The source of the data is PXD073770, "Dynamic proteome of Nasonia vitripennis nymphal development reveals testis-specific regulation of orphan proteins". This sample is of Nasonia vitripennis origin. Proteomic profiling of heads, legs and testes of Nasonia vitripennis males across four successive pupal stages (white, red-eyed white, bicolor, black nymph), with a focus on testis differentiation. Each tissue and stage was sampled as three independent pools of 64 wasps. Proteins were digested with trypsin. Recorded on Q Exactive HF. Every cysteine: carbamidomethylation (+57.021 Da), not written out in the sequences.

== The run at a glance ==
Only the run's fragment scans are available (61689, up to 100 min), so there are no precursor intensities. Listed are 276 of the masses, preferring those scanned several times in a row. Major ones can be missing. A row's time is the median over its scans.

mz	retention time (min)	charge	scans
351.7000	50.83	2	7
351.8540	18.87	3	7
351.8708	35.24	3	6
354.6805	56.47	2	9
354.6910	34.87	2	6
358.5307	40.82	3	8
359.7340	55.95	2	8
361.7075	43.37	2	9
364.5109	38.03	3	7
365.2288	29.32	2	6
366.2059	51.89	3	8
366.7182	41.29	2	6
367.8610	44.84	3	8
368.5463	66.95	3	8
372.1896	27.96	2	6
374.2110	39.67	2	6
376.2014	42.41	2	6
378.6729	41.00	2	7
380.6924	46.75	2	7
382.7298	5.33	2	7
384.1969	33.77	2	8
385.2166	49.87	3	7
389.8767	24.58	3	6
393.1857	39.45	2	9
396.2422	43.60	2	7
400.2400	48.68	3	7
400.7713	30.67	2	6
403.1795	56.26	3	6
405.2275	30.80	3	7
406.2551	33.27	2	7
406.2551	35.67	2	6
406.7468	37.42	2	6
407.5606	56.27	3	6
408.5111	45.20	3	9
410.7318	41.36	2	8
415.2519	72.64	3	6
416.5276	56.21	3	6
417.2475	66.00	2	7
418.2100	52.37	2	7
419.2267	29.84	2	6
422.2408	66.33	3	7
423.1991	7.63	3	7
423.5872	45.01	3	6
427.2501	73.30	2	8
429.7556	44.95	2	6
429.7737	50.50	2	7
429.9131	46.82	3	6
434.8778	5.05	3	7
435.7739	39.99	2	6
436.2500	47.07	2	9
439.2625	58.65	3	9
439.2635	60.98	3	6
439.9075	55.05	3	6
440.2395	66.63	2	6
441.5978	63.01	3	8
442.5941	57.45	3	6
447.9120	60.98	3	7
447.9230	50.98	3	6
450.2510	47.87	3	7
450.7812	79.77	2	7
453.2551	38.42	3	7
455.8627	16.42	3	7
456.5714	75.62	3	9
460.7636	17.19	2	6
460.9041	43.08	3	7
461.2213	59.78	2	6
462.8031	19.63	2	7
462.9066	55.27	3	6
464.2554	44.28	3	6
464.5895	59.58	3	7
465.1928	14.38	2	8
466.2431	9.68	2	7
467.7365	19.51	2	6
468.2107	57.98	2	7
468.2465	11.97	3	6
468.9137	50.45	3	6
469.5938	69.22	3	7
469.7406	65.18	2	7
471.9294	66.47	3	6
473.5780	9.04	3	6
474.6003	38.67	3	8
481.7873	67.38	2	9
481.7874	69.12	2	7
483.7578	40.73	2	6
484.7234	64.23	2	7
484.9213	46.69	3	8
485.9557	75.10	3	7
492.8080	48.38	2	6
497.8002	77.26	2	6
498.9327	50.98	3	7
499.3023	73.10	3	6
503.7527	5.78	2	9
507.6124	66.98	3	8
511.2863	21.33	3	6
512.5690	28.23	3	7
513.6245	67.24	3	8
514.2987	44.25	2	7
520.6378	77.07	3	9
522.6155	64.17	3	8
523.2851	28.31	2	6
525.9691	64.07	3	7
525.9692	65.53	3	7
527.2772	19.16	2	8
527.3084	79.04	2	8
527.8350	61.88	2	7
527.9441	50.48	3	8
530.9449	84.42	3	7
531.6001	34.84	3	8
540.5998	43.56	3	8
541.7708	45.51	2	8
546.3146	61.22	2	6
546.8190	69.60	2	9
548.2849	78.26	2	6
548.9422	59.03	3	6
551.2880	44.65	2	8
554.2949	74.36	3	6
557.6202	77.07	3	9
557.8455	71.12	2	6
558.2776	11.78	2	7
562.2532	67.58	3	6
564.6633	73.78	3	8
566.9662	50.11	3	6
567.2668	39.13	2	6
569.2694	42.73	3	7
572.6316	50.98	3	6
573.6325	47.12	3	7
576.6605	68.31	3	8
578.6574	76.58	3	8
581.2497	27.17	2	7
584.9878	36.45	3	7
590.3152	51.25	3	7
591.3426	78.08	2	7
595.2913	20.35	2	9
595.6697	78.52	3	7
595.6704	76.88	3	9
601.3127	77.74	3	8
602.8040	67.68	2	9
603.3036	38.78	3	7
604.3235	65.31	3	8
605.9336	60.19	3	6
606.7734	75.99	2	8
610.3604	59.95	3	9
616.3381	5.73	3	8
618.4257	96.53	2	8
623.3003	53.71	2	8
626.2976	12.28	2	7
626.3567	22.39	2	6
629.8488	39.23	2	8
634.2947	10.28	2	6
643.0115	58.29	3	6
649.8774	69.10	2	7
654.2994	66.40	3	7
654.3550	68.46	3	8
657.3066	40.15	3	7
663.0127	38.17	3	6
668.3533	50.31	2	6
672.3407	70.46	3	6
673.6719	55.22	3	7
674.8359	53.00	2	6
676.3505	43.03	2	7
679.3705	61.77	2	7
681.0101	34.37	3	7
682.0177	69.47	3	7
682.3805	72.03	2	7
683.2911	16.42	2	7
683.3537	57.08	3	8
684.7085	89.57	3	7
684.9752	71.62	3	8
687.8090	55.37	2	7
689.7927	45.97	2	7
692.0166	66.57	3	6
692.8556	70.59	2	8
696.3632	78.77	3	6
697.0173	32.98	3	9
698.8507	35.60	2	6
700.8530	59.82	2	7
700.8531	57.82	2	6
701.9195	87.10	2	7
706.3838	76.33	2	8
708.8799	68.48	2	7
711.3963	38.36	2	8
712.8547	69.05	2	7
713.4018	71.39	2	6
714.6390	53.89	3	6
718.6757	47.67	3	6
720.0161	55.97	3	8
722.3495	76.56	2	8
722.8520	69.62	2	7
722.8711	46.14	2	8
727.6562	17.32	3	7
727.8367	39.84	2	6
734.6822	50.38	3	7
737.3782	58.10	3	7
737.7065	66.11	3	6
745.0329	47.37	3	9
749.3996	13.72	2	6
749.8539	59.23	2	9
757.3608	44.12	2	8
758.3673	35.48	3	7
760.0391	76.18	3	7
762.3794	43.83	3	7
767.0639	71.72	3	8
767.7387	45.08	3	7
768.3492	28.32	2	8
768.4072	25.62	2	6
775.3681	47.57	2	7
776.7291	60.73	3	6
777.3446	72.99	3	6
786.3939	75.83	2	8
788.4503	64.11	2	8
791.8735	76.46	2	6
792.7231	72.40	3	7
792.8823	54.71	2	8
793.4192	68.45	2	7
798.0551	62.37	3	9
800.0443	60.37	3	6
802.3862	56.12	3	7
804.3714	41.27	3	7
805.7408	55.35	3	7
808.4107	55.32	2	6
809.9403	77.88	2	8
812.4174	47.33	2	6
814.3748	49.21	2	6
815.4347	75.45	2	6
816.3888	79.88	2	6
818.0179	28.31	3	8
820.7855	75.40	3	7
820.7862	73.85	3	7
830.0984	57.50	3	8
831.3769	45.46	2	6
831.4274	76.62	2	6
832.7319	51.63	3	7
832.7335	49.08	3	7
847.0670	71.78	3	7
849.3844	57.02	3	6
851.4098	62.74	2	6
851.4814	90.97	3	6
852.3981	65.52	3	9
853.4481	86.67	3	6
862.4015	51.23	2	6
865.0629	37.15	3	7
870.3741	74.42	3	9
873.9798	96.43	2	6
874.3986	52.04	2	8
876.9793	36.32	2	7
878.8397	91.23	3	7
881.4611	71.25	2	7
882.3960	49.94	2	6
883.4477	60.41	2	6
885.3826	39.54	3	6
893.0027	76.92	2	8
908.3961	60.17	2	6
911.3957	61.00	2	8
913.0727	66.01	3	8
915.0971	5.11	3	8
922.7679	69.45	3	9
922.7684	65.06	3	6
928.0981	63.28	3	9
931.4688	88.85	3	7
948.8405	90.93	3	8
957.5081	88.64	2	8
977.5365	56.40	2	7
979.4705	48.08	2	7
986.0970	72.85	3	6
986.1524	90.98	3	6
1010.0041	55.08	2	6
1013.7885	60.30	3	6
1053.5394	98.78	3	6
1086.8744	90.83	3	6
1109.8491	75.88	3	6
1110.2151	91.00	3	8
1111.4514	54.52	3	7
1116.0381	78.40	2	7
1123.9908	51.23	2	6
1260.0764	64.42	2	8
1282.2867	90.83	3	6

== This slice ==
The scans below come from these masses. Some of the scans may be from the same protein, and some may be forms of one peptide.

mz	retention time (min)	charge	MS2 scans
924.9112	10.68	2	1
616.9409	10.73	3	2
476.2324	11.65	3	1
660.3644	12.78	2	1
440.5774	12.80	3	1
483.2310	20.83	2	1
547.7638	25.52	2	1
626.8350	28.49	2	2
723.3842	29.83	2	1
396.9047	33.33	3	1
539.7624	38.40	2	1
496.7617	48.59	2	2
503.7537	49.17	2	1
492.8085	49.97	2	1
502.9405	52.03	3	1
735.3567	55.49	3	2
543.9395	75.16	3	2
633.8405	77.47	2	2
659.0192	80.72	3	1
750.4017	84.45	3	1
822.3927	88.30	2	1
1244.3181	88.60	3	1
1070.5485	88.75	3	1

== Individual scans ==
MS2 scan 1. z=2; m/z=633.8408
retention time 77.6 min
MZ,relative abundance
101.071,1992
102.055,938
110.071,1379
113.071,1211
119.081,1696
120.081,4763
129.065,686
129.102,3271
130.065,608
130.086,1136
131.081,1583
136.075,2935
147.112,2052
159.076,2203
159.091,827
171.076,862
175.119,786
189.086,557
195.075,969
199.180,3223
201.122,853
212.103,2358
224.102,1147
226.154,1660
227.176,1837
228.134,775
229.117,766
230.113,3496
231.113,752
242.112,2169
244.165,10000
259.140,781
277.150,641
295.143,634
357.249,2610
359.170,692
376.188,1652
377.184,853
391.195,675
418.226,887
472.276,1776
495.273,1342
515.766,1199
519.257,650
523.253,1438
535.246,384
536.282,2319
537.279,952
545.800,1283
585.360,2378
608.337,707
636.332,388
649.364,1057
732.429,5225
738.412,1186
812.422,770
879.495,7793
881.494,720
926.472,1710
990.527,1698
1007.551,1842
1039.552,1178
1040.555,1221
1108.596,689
Shortlist:
#1 ASTQFFLDLPK: 99%
Labelled peaks:
101.071 → imm. Q
120.081 → imm. F
129.102 → y1-H2O
130.086 → y1-NH3
131.081 → a2
147.112 → y1
159.076 → b2
171.076 → internal ST-H2O
189.086 → internal ST
201.122 → internal LD-CO
212.103 → internal TQ-H2O
226.154 → y2-H2O
229.117 → internal LD
230.113 → internal TQ
242.112 → b3-H2O
244.165 → y2
295.143 → internal FF
357.249 → y3
376.188 → internal FLD
472.276 → y4
495.273 → y8-H2O^2
523.253 → internal FFLD
535.246 → b5
536.282 → internal QFFL
545.800 → y9-H2O^2
585.360 → y5
732.429 → y6
879.495 → y7
990.527 → y8-NH3
1007.551 → y8
1108.596 → y9

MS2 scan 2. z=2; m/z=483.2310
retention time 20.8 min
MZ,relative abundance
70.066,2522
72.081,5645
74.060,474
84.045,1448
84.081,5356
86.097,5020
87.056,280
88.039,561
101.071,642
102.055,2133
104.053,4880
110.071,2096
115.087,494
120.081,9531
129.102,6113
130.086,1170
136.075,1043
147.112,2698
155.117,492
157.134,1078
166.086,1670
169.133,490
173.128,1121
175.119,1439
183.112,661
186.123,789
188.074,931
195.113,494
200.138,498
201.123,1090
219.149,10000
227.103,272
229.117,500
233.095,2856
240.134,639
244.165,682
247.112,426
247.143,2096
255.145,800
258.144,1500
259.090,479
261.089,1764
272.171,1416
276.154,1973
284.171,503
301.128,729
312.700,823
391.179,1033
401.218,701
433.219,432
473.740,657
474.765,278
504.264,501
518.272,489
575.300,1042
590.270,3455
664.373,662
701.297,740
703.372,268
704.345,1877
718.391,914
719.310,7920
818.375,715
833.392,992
Shortlist:
#1 FVEGTCPR: 99%
Labelled peaks:
70.066 → imm. P
72.081 → imm. V
74.060 → imm. T
84.045 → imm. E-H2O
102.055 → imm. E
120.081 → imm. F
175.119 → y1
201.123 → internal VE-CO
219.149 → a2
229.117 → internal VE
247.143 → b2
255.145 → y2-NH3
272.171 → y2
590.270 → y5
701.297 → y6-H2O
719.310 → y6
818.375 → y7

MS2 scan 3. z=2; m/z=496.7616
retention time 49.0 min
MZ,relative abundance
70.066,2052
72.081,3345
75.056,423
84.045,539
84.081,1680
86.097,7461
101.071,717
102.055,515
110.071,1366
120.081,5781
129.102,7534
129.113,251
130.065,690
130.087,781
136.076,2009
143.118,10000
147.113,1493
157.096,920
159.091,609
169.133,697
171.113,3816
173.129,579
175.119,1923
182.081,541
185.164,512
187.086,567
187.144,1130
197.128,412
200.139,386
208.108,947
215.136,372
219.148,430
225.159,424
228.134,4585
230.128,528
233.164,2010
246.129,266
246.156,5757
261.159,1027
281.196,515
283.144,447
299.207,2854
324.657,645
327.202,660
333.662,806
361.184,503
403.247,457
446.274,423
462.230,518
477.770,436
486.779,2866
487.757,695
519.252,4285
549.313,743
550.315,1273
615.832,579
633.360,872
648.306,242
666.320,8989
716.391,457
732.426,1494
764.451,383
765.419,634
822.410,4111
Shortlist:
#1 GIGVFGTDAR: 99%
Labelled peaks:
72.081 → imm. V
86.097 → imm. L/I
120.081 → imm. F
129.102 → internal GV-CO
129.113 → imm. R
143.118 → a2
157.096 → internal GV
171.113 → b2
175.119 → y1
200.139 → a3
228.134 → b3
246.156 → y2
299.207 → a4
324.657 → y6-H2O^2
327.202 → b4
333.662 → y6^2
361.184 → y3
462.230 → y4
487.757 → precursor-H2O^2
519.252 → y5
648.306 → y6-H2O
666.320 → y6
822.410 → y8

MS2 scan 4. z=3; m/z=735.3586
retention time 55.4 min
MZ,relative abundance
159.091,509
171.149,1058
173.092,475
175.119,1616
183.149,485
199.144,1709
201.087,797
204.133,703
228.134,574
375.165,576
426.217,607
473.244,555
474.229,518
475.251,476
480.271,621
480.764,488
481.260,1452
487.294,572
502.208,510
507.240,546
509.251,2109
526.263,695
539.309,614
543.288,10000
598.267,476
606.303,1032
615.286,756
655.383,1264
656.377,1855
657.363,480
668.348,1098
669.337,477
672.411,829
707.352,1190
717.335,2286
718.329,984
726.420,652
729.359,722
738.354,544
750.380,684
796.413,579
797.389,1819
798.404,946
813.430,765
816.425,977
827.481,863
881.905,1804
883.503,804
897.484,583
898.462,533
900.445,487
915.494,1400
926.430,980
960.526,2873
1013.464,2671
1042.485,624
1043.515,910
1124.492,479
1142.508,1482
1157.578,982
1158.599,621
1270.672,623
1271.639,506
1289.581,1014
Shortlist:
#1 EALKPYNVFESEEELNHR: 99%
Labelled peaks:
173.092 → a2
175.119 → y1
201.087 → b2
375.165 → internal PYN
426.217 → y3
507.240 → y8^2
668.348 → y5
729.359 → precursor-H2O^3
797.389 → y6
816.425 → b7
881.905 → y14^2
897.484 → b8-H2O
898.462 → b8-NH3
915.494 → b8
926.430 → y7
1013.464 → y8
1124.492 → y9-H2O
1142.508 → y9
1289.581 → y10

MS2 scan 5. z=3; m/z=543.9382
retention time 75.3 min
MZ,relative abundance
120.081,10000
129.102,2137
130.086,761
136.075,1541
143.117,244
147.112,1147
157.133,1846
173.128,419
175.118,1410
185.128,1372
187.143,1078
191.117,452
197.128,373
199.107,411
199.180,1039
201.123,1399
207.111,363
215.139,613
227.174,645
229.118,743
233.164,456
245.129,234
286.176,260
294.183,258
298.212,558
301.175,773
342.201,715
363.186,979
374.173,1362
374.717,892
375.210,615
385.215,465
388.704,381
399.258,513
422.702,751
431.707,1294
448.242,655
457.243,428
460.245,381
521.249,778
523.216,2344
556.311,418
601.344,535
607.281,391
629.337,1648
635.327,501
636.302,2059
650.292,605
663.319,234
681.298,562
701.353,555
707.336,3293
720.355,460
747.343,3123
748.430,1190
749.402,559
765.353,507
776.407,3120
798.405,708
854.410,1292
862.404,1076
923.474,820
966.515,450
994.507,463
Shortlist:
#1 LDRPFFFALCSEK: 90%
Labelled peaks:
120.081 → imm. F
129.102 → y1-H2O
130.086 → y1-NH3
147.112 → y1
157.133 → internal AL-CO
185.128 → internal AL
201.123 → a2
229.118 → b2
245.129 → internal PF
363.186 → y3
385.215 → b3
388.704 → b6^2
523.216 → y4
601.344 → a5
629.337 → b5
636.302 → y5
701.353 → y11^2
707.336 → y6
776.407 → b6
854.410 → y7
923.474 → b7
966.515 → a8
994.507 → b8

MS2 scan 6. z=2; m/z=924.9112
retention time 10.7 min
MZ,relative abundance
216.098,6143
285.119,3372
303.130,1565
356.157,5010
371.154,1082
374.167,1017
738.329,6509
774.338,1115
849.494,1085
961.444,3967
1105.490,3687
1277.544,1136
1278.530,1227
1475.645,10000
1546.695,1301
Shortlist:
#1 SQSAPTGDGSPSEEKEDK: 90%
Labelled peaks:
216.098 → b2
285.119 → b3-H2O
303.130 → b3
356.157 → b4-H2O
371.154 → internal PTGD
374.167 → b4
738.329 → y14^2
961.444 → y8
1105.490 → y10
1277.544 → y12
1475.645 → y14
1546.695 → y15

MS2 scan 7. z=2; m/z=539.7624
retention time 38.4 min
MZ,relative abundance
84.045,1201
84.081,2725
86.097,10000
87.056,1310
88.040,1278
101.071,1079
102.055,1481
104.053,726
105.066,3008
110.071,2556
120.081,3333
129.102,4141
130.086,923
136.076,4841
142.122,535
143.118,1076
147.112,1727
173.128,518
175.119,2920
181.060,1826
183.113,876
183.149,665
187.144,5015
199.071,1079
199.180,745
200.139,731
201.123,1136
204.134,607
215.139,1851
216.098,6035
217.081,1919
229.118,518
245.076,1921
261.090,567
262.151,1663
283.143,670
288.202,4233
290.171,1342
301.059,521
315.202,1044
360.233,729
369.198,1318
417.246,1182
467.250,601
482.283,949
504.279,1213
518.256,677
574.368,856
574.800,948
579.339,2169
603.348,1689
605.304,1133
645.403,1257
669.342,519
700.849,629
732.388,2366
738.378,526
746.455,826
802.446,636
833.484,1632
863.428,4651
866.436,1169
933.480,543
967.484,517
Shortlist:
#1 SQMEVTDLR: 99%
Labelled peaks:
84.045 → imm. E-H2O
86.097 → imm. L/I
88.040 → imm. D
101.071 → imm. Q
102.055 → imm. E
104.053 → imm. M
175.119 → y1
199.071 → b2-NH3
216.098 → b2
288.202 → y2
504.279 → y4
603.348 → y5
732.388 → y6
863.428 → y7

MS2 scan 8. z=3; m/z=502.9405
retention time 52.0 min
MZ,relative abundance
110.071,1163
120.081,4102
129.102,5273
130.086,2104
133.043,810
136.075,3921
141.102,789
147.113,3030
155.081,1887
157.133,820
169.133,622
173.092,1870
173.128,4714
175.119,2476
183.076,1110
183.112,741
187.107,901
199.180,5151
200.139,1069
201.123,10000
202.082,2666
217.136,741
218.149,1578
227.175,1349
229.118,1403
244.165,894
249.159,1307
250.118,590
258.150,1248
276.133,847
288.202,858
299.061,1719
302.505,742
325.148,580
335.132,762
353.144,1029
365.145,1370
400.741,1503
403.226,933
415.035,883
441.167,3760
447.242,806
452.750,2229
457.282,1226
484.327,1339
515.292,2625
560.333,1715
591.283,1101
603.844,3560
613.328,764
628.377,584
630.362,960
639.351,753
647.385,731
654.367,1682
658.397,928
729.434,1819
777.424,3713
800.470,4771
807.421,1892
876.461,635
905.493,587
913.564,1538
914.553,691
Shortlist:
#1 DLSNYIAANQIKR via the M+1 peak: 98%
Labelled peaks:
136.075 → imm. Y
175.119 → y1
200.139 → y3-NH3^2
201.123 → a2
229.118 → b2
365.145 → internal SNY
400.741 → y7^2
457.282 → y8^2
639.351 → y11^2
658.397 → y5
729.434 → y6
800.470 → y7
913.564 → y8

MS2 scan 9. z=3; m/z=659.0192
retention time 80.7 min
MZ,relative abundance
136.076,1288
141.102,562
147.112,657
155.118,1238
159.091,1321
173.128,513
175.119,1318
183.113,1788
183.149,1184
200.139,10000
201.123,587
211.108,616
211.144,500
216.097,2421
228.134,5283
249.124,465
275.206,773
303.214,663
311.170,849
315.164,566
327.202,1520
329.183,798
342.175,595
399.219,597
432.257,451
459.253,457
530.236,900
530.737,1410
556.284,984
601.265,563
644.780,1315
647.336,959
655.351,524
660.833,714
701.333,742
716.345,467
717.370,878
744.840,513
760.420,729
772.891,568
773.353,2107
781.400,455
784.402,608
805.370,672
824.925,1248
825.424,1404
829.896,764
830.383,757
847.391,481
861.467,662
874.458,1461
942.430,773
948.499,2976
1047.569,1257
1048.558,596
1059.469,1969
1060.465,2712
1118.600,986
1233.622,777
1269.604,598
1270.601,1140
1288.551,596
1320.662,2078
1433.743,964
Shortlist:
#1 NLVSQLSDAVSTIEQDKK: 99%
Labelled peaks:
147.112 → y1
173.128 → internal LS-CO
183.113 → internal LS-H2O
200.139 → a2
201.123 → internal LS
211.108 → b2-NH3
216.097 → internal SQ
228.134 → b2
275.206 → y2
311.170 → internal SQL-H2O
315.164 → y5-H2O^2
327.202 → b3
329.183 → internal SQL
647.336 → y5
660.833 → y12^2
717.370 → y13^2
760.420 → y6
772.891 → y14-NH3^2
781.400 → y14^2
824.925 → y15^2
825.424 → y15^2 M+1
861.467 → y7
874.458 → y16^2
948.499 → y8
1047.569 → y9
1118.600 → y10
1233.622 → y11
1320.662 → y12
1433.743 → y13

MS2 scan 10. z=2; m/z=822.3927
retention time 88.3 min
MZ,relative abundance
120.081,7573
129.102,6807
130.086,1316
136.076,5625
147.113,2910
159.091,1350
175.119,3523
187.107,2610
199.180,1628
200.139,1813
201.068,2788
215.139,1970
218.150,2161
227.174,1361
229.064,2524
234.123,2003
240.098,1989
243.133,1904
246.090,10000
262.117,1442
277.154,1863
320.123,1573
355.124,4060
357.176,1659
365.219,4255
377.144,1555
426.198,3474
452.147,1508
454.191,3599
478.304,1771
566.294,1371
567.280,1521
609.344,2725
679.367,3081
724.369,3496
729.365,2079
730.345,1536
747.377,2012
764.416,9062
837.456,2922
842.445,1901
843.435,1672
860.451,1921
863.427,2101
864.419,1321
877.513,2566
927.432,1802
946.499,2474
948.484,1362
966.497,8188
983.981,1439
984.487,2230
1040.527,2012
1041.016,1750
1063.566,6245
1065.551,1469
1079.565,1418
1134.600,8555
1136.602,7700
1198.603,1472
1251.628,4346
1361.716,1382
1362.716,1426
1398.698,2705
Shortlist:
#1 MNFDGIEIDMLFAK: 99%
Labelled peaks:
120.081 → imm. F
129.102 → y1-H2O
130.086 → y1-NH3
147.113 → y1
200.139 → y2-H2O
218.150 → y2
229.064 → b2-NH3
246.090 → b2
320.123 → internal FDG
365.219 → y3
377.144 → internal NFD
478.304 → y4
609.344 → y5
724.369 → y6
837.456 → y7
948.484 → y8-H2O
966.497 → y8
1136.602 → y10
1251.628 → y11
1398.698 → y12
Apparently also in the isolation window: QQDVIYLLENIAGELPNQHLR (3+), giving y1 175.119, y6 764.416, b7 860.451, y9 1063.566, y10 1134.600

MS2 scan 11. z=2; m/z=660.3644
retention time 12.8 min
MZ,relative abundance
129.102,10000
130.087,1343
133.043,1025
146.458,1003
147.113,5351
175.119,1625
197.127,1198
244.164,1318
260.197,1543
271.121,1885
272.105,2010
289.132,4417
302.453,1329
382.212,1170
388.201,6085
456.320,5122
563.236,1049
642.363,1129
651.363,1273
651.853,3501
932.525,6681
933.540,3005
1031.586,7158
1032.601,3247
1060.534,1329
Shortlist:
#1 CKVCSTKPVIK: 99%
Labelled peaks:
129.102 → y1-H2O
130.087 → y1-NH3
133.043 → a1
147.113 → y1
197.127 → internal PV
260.197 → y2
271.121 → b2-H2O
272.105 → b2-NH3
289.132 → b2
388.201 → b3
456.320 → y4
651.363 → precursor-H2O^2
651.853 → precursor-NH3^2
932.525 → y8
1031.586 → y9
1060.534 → b9

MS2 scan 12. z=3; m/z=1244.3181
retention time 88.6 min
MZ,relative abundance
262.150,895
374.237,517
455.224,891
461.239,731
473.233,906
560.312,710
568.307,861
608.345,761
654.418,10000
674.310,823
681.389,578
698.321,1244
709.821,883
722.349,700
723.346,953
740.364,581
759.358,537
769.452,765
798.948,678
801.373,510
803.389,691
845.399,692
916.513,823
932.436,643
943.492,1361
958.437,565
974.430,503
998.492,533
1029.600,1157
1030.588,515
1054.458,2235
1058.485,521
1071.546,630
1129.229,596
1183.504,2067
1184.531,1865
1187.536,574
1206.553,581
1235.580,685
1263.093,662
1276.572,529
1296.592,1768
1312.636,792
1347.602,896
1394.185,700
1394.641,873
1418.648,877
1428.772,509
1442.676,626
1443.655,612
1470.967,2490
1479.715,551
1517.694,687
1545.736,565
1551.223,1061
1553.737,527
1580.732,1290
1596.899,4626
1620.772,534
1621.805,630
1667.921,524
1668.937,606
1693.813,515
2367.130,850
Shortlist:
#1 AFIEVNEEGSEAAAVTELEAAPASAQIIFDPPTLVK via the M+3 peak: 90%
Labelled peaks:
455.224 → internal PASAQ
461.239 → b4
560.312 → b5
568.307 → internal PASAQI
654.418 → y6
769.452 → y7
798.948 → y15^2
803.389 → b7
916.513 → y8
932.436 → b8
1029.600 → y9
1058.485 → b10-H2O
1187.536 → b11-H2O
1276.572 → b12
1347.602 → b13
1418.648 → b14
1517.694 → b15
1596.899 → y15
1667.921 → y16
1668.937 → y16 M+1

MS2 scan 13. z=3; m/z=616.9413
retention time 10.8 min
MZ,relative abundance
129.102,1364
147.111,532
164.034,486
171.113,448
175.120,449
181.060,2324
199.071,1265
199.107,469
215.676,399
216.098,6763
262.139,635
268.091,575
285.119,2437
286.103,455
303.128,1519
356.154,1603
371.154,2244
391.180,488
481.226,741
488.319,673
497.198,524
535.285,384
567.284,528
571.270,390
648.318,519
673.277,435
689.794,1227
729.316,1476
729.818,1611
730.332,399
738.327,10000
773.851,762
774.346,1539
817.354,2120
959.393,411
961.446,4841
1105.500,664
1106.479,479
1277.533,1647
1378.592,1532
The same neutral mass as scan 6, in a different charge state and at about the same time. Recurring here: that scan's b2, b3, y8, y10, y12 and y14^2.
Shortlist:
#1 SQSAPTGDGSPSEEKEDK: 99%
Labelled peaks:
129.102 → y1-H2O
147.111 → y1
171.113 → internal PT-CO
199.071 → b2-NH3
199.107 → internal PT
216.098 → b2
262.139 → y2
285.119 → b3-H2O
286.103 → b3-NH3
303.128 → b3
356.154 → b4-H2O
371.154 → internal PTGD
391.180 → y3
481.226 → y8^2
571.270 → internal PSEEK
648.318 → y5
689.794 → y13^2
729.316 → y14-H2O^2
729.818 → b15^2
738.327 → y14^2
773.851 → y15^2
817.354 → y16^2
961.446 → y8
1105.500 → y10
1277.533 → y12
1378.592 → y13

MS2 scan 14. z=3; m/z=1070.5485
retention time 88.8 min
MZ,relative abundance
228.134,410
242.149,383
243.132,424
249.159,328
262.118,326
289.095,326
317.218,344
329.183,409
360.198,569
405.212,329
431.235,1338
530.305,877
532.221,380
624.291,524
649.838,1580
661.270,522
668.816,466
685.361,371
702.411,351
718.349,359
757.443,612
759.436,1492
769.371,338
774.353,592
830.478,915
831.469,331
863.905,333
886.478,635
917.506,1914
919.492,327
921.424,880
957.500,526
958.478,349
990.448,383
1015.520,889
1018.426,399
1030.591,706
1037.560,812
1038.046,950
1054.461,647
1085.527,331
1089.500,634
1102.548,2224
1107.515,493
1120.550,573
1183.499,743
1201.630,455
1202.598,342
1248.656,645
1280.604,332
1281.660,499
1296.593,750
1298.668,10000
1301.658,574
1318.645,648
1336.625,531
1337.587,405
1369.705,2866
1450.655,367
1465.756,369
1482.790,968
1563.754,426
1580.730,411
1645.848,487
Shortlist:
#1 LESSDELFSVSAAVQYLAPVSEENIVAANR via the M+1 peak: 99%
Labelled peaks:
228.134 → internal VQ
242.149 → internal AAV
243.132 → b2
329.183 → internal VSAA
360.198 → y3
405.212 → internal QYL
431.235 → y4
530.305 → y5
532.221 → b5
649.838 → y12^2
661.270 → b6
685.361 → y13^2
757.443 → y7
774.353 → b7
886.478 → y8
921.424 → b8
990.448 → b9-H2O
1015.520 → y9
1085.527 → y10-NH3
1089.500 → b10-H2O
1102.548 → y10
1107.515 → b10
1201.630 → y11
1281.660 → y12-NH3
1298.668 → y12
1336.625 → b13
1369.705 → y13
1465.756 → y14-NH3
1482.790 → y14
1563.754 → b15
1645.848 → y15

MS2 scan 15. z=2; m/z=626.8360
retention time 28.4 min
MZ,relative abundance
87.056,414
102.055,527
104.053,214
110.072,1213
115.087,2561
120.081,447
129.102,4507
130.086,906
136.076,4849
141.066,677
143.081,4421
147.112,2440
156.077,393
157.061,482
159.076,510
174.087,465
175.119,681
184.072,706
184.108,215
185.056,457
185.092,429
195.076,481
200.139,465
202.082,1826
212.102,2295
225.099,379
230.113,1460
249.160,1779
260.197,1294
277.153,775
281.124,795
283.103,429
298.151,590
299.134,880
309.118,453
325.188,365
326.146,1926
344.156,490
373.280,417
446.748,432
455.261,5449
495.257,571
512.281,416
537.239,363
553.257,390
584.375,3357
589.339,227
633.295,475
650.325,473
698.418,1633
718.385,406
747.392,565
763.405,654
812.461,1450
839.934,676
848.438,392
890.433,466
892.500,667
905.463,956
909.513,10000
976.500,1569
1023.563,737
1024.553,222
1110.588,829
Shortlist:
#1 AASNPNNPNLLK: 99%
Labelled peaks:
87.056 → imm. N
115.087 → a2
129.102 → y1-H2O
130.086 → y1-NH3
141.066 → internal AS-H2O
143.081 → b2
147.112 → y1
159.076 → internal AS
174.087 → internal SN-CO
184.072 → internal SN-H2O
202.082 → internal SN
212.102 → b3-H2O
230.113 → b3
260.197 → y2
281.124 → internal SNP-H2O
299.134 → internal SNP
325.188 → internal PNL
326.146 → b4-H2O
344.156 → b4
373.280 → y3
446.748 → y8-NH3^2
455.261 → y8^2
512.281 → y9^2
537.239 → b6-H2O
584.375 → y5
650.325 → internal PNNPNL
698.418 → y6
812.461 → y7
909.513 → y8
1023.563 → y9
1110.588 → y10

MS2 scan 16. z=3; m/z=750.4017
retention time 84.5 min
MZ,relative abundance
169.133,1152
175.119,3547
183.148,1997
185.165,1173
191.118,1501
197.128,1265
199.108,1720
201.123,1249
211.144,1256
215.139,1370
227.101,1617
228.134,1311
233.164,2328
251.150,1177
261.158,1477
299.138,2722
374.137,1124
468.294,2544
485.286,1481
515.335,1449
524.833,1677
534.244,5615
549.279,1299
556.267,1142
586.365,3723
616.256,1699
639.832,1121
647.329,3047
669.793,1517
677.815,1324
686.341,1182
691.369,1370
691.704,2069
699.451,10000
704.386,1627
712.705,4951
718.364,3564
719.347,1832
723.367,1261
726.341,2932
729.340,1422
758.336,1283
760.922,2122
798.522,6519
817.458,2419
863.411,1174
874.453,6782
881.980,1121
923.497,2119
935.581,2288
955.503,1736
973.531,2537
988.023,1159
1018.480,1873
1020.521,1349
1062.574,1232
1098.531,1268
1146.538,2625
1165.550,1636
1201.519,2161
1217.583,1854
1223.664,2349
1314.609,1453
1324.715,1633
Shortlist:
#1 IPEM[Oxidation]ELLEDDLHVLALVQR: 99%
Labelled peaks:
175.119 → y1
183.148 → a2
211.144 → b2
374.137 → internal PEM[Oxidation]
468.294 → y8^2
515.335 → y4
524.833 → y9^2
586.365 → y5
616.256 → b5
699.451 → y6
704.386 → y12^2
712.705 → y18^3
726.341 → b12^2
729.340 → b6
760.922 → y13^2
798.522 → y7
817.458 → y14^2
881.980 → y15^2
935.581 → y8
955.503 → y16^2
1201.519 → b10
1314.609 → b11

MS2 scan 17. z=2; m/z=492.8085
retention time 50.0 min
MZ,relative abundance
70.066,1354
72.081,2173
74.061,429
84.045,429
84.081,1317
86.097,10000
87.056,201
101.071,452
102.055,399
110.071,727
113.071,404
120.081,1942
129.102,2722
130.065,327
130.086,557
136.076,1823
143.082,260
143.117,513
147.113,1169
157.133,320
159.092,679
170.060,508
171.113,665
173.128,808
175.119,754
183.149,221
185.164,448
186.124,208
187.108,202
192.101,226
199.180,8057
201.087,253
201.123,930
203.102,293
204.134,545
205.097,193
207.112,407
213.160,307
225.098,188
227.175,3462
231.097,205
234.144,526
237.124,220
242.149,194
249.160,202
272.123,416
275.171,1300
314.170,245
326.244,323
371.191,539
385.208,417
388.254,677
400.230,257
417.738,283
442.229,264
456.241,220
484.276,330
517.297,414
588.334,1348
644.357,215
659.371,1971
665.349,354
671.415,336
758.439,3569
Shortlist:
#1 LIVAAEIAGK: 99%
Labelled peaks:
72.081 → imm. V
84.045 → imm. E-H2O
84.081 → imm. K-NH3
86.097 → imm. L/I
102.055 → imm. E
129.102 → y1-H2O
130.086 → y1-NH3
143.082 → internal AA
143.117 → internal VA-CO
147.113 → y1
171.113 → internal VA
185.164 → internal IV-CO
186.124 → y2-H2O
187.108 → y2-NH3
199.180 → a2
201.087 → internal AE
204.134 → y2
213.160 → internal IV
227.175 → b2
242.149 → internal VAA
272.123 → internal AAE
275.171 → y3
314.170 → internal AEI
326.244 → b3
371.191 → internal VAAE
385.208 → internal AAEI
388.254 → y4
517.297 → y5
588.334 → y6
659.371 → y7
758.439 → y8

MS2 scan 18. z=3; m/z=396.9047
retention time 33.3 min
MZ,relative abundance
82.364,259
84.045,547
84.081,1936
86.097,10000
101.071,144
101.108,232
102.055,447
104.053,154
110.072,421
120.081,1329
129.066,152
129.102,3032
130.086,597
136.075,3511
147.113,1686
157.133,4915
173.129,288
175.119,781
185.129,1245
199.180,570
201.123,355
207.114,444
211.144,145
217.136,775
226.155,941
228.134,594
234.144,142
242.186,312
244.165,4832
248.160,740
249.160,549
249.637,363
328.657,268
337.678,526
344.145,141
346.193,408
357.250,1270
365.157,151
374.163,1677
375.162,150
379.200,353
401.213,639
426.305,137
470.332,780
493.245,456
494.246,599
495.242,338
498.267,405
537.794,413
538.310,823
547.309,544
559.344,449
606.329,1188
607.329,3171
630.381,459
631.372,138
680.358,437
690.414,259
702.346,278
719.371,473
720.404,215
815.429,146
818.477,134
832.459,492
Shortlist:
#1 IKEQGYILPK: 99%
Labelled peaks:
84.045 → imm. E-H2O
84.081 → imm. K-NH3
86.097 → imm. L/I
101.071 → imm. Q
101.108 → imm. K
102.055 → imm. E
129.102 → y1-H2O
130.086 → y1-NH3
136.075 → imm. Y
147.113 → y1
211.144 → internal LP
226.155 → y2-H2O
242.186 → b2
244.165 → y2
357.250 → y3
470.332 → y4
538.310 → y9^2
690.414 → y6
702.346 → b6-NH3
719.371 → b6
815.429 → b7-NH3
818.477 → y7
832.459 → b7

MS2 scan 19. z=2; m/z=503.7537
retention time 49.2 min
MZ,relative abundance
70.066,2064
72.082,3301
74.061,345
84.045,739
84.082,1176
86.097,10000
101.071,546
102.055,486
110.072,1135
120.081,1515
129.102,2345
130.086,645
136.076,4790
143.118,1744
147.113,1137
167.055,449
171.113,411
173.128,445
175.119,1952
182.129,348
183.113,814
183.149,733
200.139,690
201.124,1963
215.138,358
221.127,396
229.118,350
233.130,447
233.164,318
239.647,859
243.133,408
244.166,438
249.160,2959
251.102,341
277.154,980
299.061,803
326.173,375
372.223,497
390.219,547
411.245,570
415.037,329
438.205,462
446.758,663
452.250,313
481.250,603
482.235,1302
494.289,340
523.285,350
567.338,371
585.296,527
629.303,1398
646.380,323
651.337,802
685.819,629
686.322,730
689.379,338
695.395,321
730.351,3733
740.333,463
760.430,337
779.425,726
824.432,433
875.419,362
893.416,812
Shortlist:
#1 IYTFGSYR: 99%
Labelled peaks:
74.061 → imm. T
86.097 → imm. L/I
120.081 → imm. F
136.076 → imm. Y
175.119 → y1
249.160 → a2
251.102 → internal SY
277.154 → b2
438.205 → y7-H2O^2
482.235 → y4
629.303 → y5
730.351 → y6
893.416 → y7

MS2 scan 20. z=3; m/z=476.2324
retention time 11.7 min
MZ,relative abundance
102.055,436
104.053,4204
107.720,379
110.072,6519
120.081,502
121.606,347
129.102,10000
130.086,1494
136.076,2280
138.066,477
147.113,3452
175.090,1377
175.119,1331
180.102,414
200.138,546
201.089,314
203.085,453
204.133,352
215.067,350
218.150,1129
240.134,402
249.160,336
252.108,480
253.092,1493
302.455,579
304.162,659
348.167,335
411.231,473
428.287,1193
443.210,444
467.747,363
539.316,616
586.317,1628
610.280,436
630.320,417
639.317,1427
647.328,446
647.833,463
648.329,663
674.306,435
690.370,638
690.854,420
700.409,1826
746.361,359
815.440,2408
Shortlist: no reliable match

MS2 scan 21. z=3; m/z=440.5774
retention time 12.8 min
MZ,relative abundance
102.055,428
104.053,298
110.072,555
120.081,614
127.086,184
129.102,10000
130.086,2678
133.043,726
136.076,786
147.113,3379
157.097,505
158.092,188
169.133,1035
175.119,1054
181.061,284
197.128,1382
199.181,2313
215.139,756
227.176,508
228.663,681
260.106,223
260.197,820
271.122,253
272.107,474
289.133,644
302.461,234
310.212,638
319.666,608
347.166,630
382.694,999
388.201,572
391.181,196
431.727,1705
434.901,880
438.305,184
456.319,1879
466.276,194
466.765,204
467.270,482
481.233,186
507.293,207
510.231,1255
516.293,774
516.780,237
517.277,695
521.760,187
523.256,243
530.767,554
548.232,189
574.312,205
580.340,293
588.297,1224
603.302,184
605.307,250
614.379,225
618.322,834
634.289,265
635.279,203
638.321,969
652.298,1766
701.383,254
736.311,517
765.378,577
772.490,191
Same neutral mass as scan 11, at another charge and at about the same time. Shared peaks include scan 11's b2, b3, y1, y2 and y4.
Shortlist:
#1 CKVCSTKPVIK: 99%
Labelled peaks:
129.102 → y1-H2O
130.086 → y1-NH3
133.043 → a1
147.113 → y1
228.663 → y4^2
260.197 → y2
271.122 → b2-H2O
272.107 → b2-NH3
289.133 → b2
310.212 → internal PVI
388.201 → b3
434.901 → precursor-NH3^3
438.305 → y4-H2O
456.319 → y4
466.765 → y8^2
481.233 → b8^2
507.293 → y9-H2O^2
521.760 → b9-H2O^2
530.767 → b9^2
548.232 → b4
580.340 → y10^2
736.311 → b6
772.490 → y7

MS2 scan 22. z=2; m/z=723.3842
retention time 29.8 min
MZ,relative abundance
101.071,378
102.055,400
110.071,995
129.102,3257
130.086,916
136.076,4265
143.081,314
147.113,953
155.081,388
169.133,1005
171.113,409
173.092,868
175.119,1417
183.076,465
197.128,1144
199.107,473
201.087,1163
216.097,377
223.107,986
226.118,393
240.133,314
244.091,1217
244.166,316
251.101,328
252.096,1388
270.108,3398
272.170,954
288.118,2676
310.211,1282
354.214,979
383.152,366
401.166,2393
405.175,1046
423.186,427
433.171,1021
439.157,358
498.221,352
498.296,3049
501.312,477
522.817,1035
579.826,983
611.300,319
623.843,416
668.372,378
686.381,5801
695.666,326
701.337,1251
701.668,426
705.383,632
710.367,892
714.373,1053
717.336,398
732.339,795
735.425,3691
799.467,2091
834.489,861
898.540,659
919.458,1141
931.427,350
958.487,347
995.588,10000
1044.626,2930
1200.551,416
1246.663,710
Shortlist:
#1 EASYPVLPQKGEK: 99%
Labelled peaks:
101.071 → imm. Q
102.055 → a1
129.102 → y1-H2O
130.086 → y1-NH3
136.076 → imm. Y
147.113 → y1
169.133 → internal PV-CO
173.092 → a2
183.076 → b2-H2O
197.128 → internal PV
201.087 → b2
223.107 → internal SY-CO
226.118 → internal PQ
251.101 → internal SY
270.108 → b3-H2O
288.118 → b3
310.211 → internal PVL
354.214 → internal PQK
433.171 → b4-H2O
498.296 → y9^2
579.826 → y10^2
668.372 → y6-H2O
686.381 → y6
714.373 → precursor-H2O^2
799.467 → y7
898.540 → y8
995.588 → y9

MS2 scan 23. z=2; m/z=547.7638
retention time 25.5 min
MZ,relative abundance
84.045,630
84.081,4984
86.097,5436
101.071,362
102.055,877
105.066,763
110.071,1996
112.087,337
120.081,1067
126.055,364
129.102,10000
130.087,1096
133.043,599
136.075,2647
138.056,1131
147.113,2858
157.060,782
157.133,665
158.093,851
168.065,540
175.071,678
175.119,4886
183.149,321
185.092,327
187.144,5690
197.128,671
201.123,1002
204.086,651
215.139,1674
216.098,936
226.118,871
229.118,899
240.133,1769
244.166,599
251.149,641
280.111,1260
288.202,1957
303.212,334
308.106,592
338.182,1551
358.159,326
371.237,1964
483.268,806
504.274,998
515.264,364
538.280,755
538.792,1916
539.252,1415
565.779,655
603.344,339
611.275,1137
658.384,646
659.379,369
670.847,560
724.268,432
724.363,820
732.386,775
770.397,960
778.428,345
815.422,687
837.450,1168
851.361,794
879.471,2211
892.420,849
Against scan 7, this peptide measures about 16.00 Da heavier. Recurring here: that scan's b2, y1, y2, y4, y5 and y6.
Shortlist:
#1 SQM[Oxidation]EVTDLR: 99%
Labelled peaks:
84.045 → imm. E-H2O
86.097 → imm. L/I
101.071 → imm. Q
102.055 → imm. E
112.087 → imm. R-NH3
158.093 → y1-NH3
175.119 → y1
216.098 → b2
288.202 → y2
504.274 → y4
539.252 → precursor-NH3^2
603.344 → y5
732.386 → y6
815.422 → y7-CH4SO

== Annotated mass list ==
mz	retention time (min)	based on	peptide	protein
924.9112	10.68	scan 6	SQSAPTGDGSPSEEKEDK	Methionine--tRNA ligase, cytoplasmic (A0A7M7LKN2)
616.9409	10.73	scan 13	SQSAPTGDGSPSEEKEDK	Methionine--tRNA ligase, cytoplasmic (A0A7M7LKN2)
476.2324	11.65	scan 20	unlabelled	-
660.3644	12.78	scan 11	CKVCSTKPVIK	Methionine--tRNA ligase, cytoplasmic (A0A7M7LKN2)
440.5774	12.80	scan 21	CKVCSTKPVIK	Methionine--tRNA ligase, cytoplasmic (A0A7M7LKN2)
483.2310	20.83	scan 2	FVEGTCPR	Methionine--tRNA ligase, cytoplasmic (A0A7M7LKN2)
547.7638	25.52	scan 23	SQM[Oxidation]EVTDLR	Poly(A) polymerase (A0A7M7H6F6)
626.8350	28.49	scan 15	AASNPNNPNLLK	Methionine--tRNA ligase, cytoplasmic (A0A7M7LKN2)
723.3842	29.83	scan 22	EASYPVLPQKGEK	Methionine--tRNA ligase, cytoplasmic (A0A7M7LKN2)
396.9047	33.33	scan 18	IKEQGYILPK	Methionine--tRNA ligase, cytoplasmic (A0A7M7LKN2)
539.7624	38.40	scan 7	SQMEVTDLR	Poly(A) polymerase (A0A7M7H6F6)
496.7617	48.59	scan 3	GIGVFGTDAR	Methionine--tRNA ligase, cytoplasmic (A0A7M7LKN2)
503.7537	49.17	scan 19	IYTFGSYR	Poly(A) polymerase (A0A7M7H6F6)
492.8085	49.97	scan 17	LIVAAEIAGK	Methionine--tRNA ligase, cytoplasmic (A0A7M7LKN2)
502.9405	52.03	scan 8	DLSNYIAANQIKR via the M+1 peak	Poly(A) polymerase (A0A7M7H6F6)
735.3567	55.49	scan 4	EALKPYNVFESEEELNHR	Poly(A) polymerase (A0A7M7H6F6)
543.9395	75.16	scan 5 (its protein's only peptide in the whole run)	LDRPFFFALCSEK	Serpin domain-containing protein (A0A7M7LTN3) (rests on one peptide)
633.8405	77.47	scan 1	ASTQFFLDLPK	Methionine--tRNA ligase, cytoplasmic (A0A7M7LKN2)
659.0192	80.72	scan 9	NLVSQLSDAVSTIEQDKK	Methylglutaconyl-CoA hydratase, mitochondrial (A0A7M7G5J9)
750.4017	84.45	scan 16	IPEM[Oxidation]ELLEDDLHVLALVQR	Methionine--tRNA ligase, cytoplasmic (A0A7M7LKN2)
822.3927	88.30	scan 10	MNFDGIEIDMLFAK	Poly(A) polymerase (A0A7M7H6F6)
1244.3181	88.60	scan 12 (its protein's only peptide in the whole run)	AFIEVNEEGSEAAAVTELEAAPASAQIIFDPPTLVK via the M+3 peak	Serpin domain-containing protein (A0A7M7LTN3) (rests on one peptide)
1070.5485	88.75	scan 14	LESSDELFSVSAAVQYLAPVSEENIVAANR via the M+1 peak	Methionine--tRNA ligase, cytoplasmic (A0A7M7LKN2)

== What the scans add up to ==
- Scans 1, 2, 3, 6, 11, 13, 14, 15, 16, 17, 18, 21 and 22: 11 peptides of Methionine--tRNA ligase, cytoplasmic (100118578, A0A7M7LKN2). These scans cover residues 3-24, 47-76, 210-227, 251-263, 372-381, 399-406, 434-455, 597-606 and 667-685 of its 968 residues.
- Scans 4, 7, 8, 10, 19 and 23: 5 peptides of Poly(A) polymerase (A0A7M7H6F6). These scans cover residues 49-66, 102-109, 144-152, 164-177 and 492-504 of its 630 residues.
- Scans 5 and 12: 2 peptides of Serpin domain-containing protein (A0A7M7LTN3). These scans cover residues 339-387 of its 400 residues.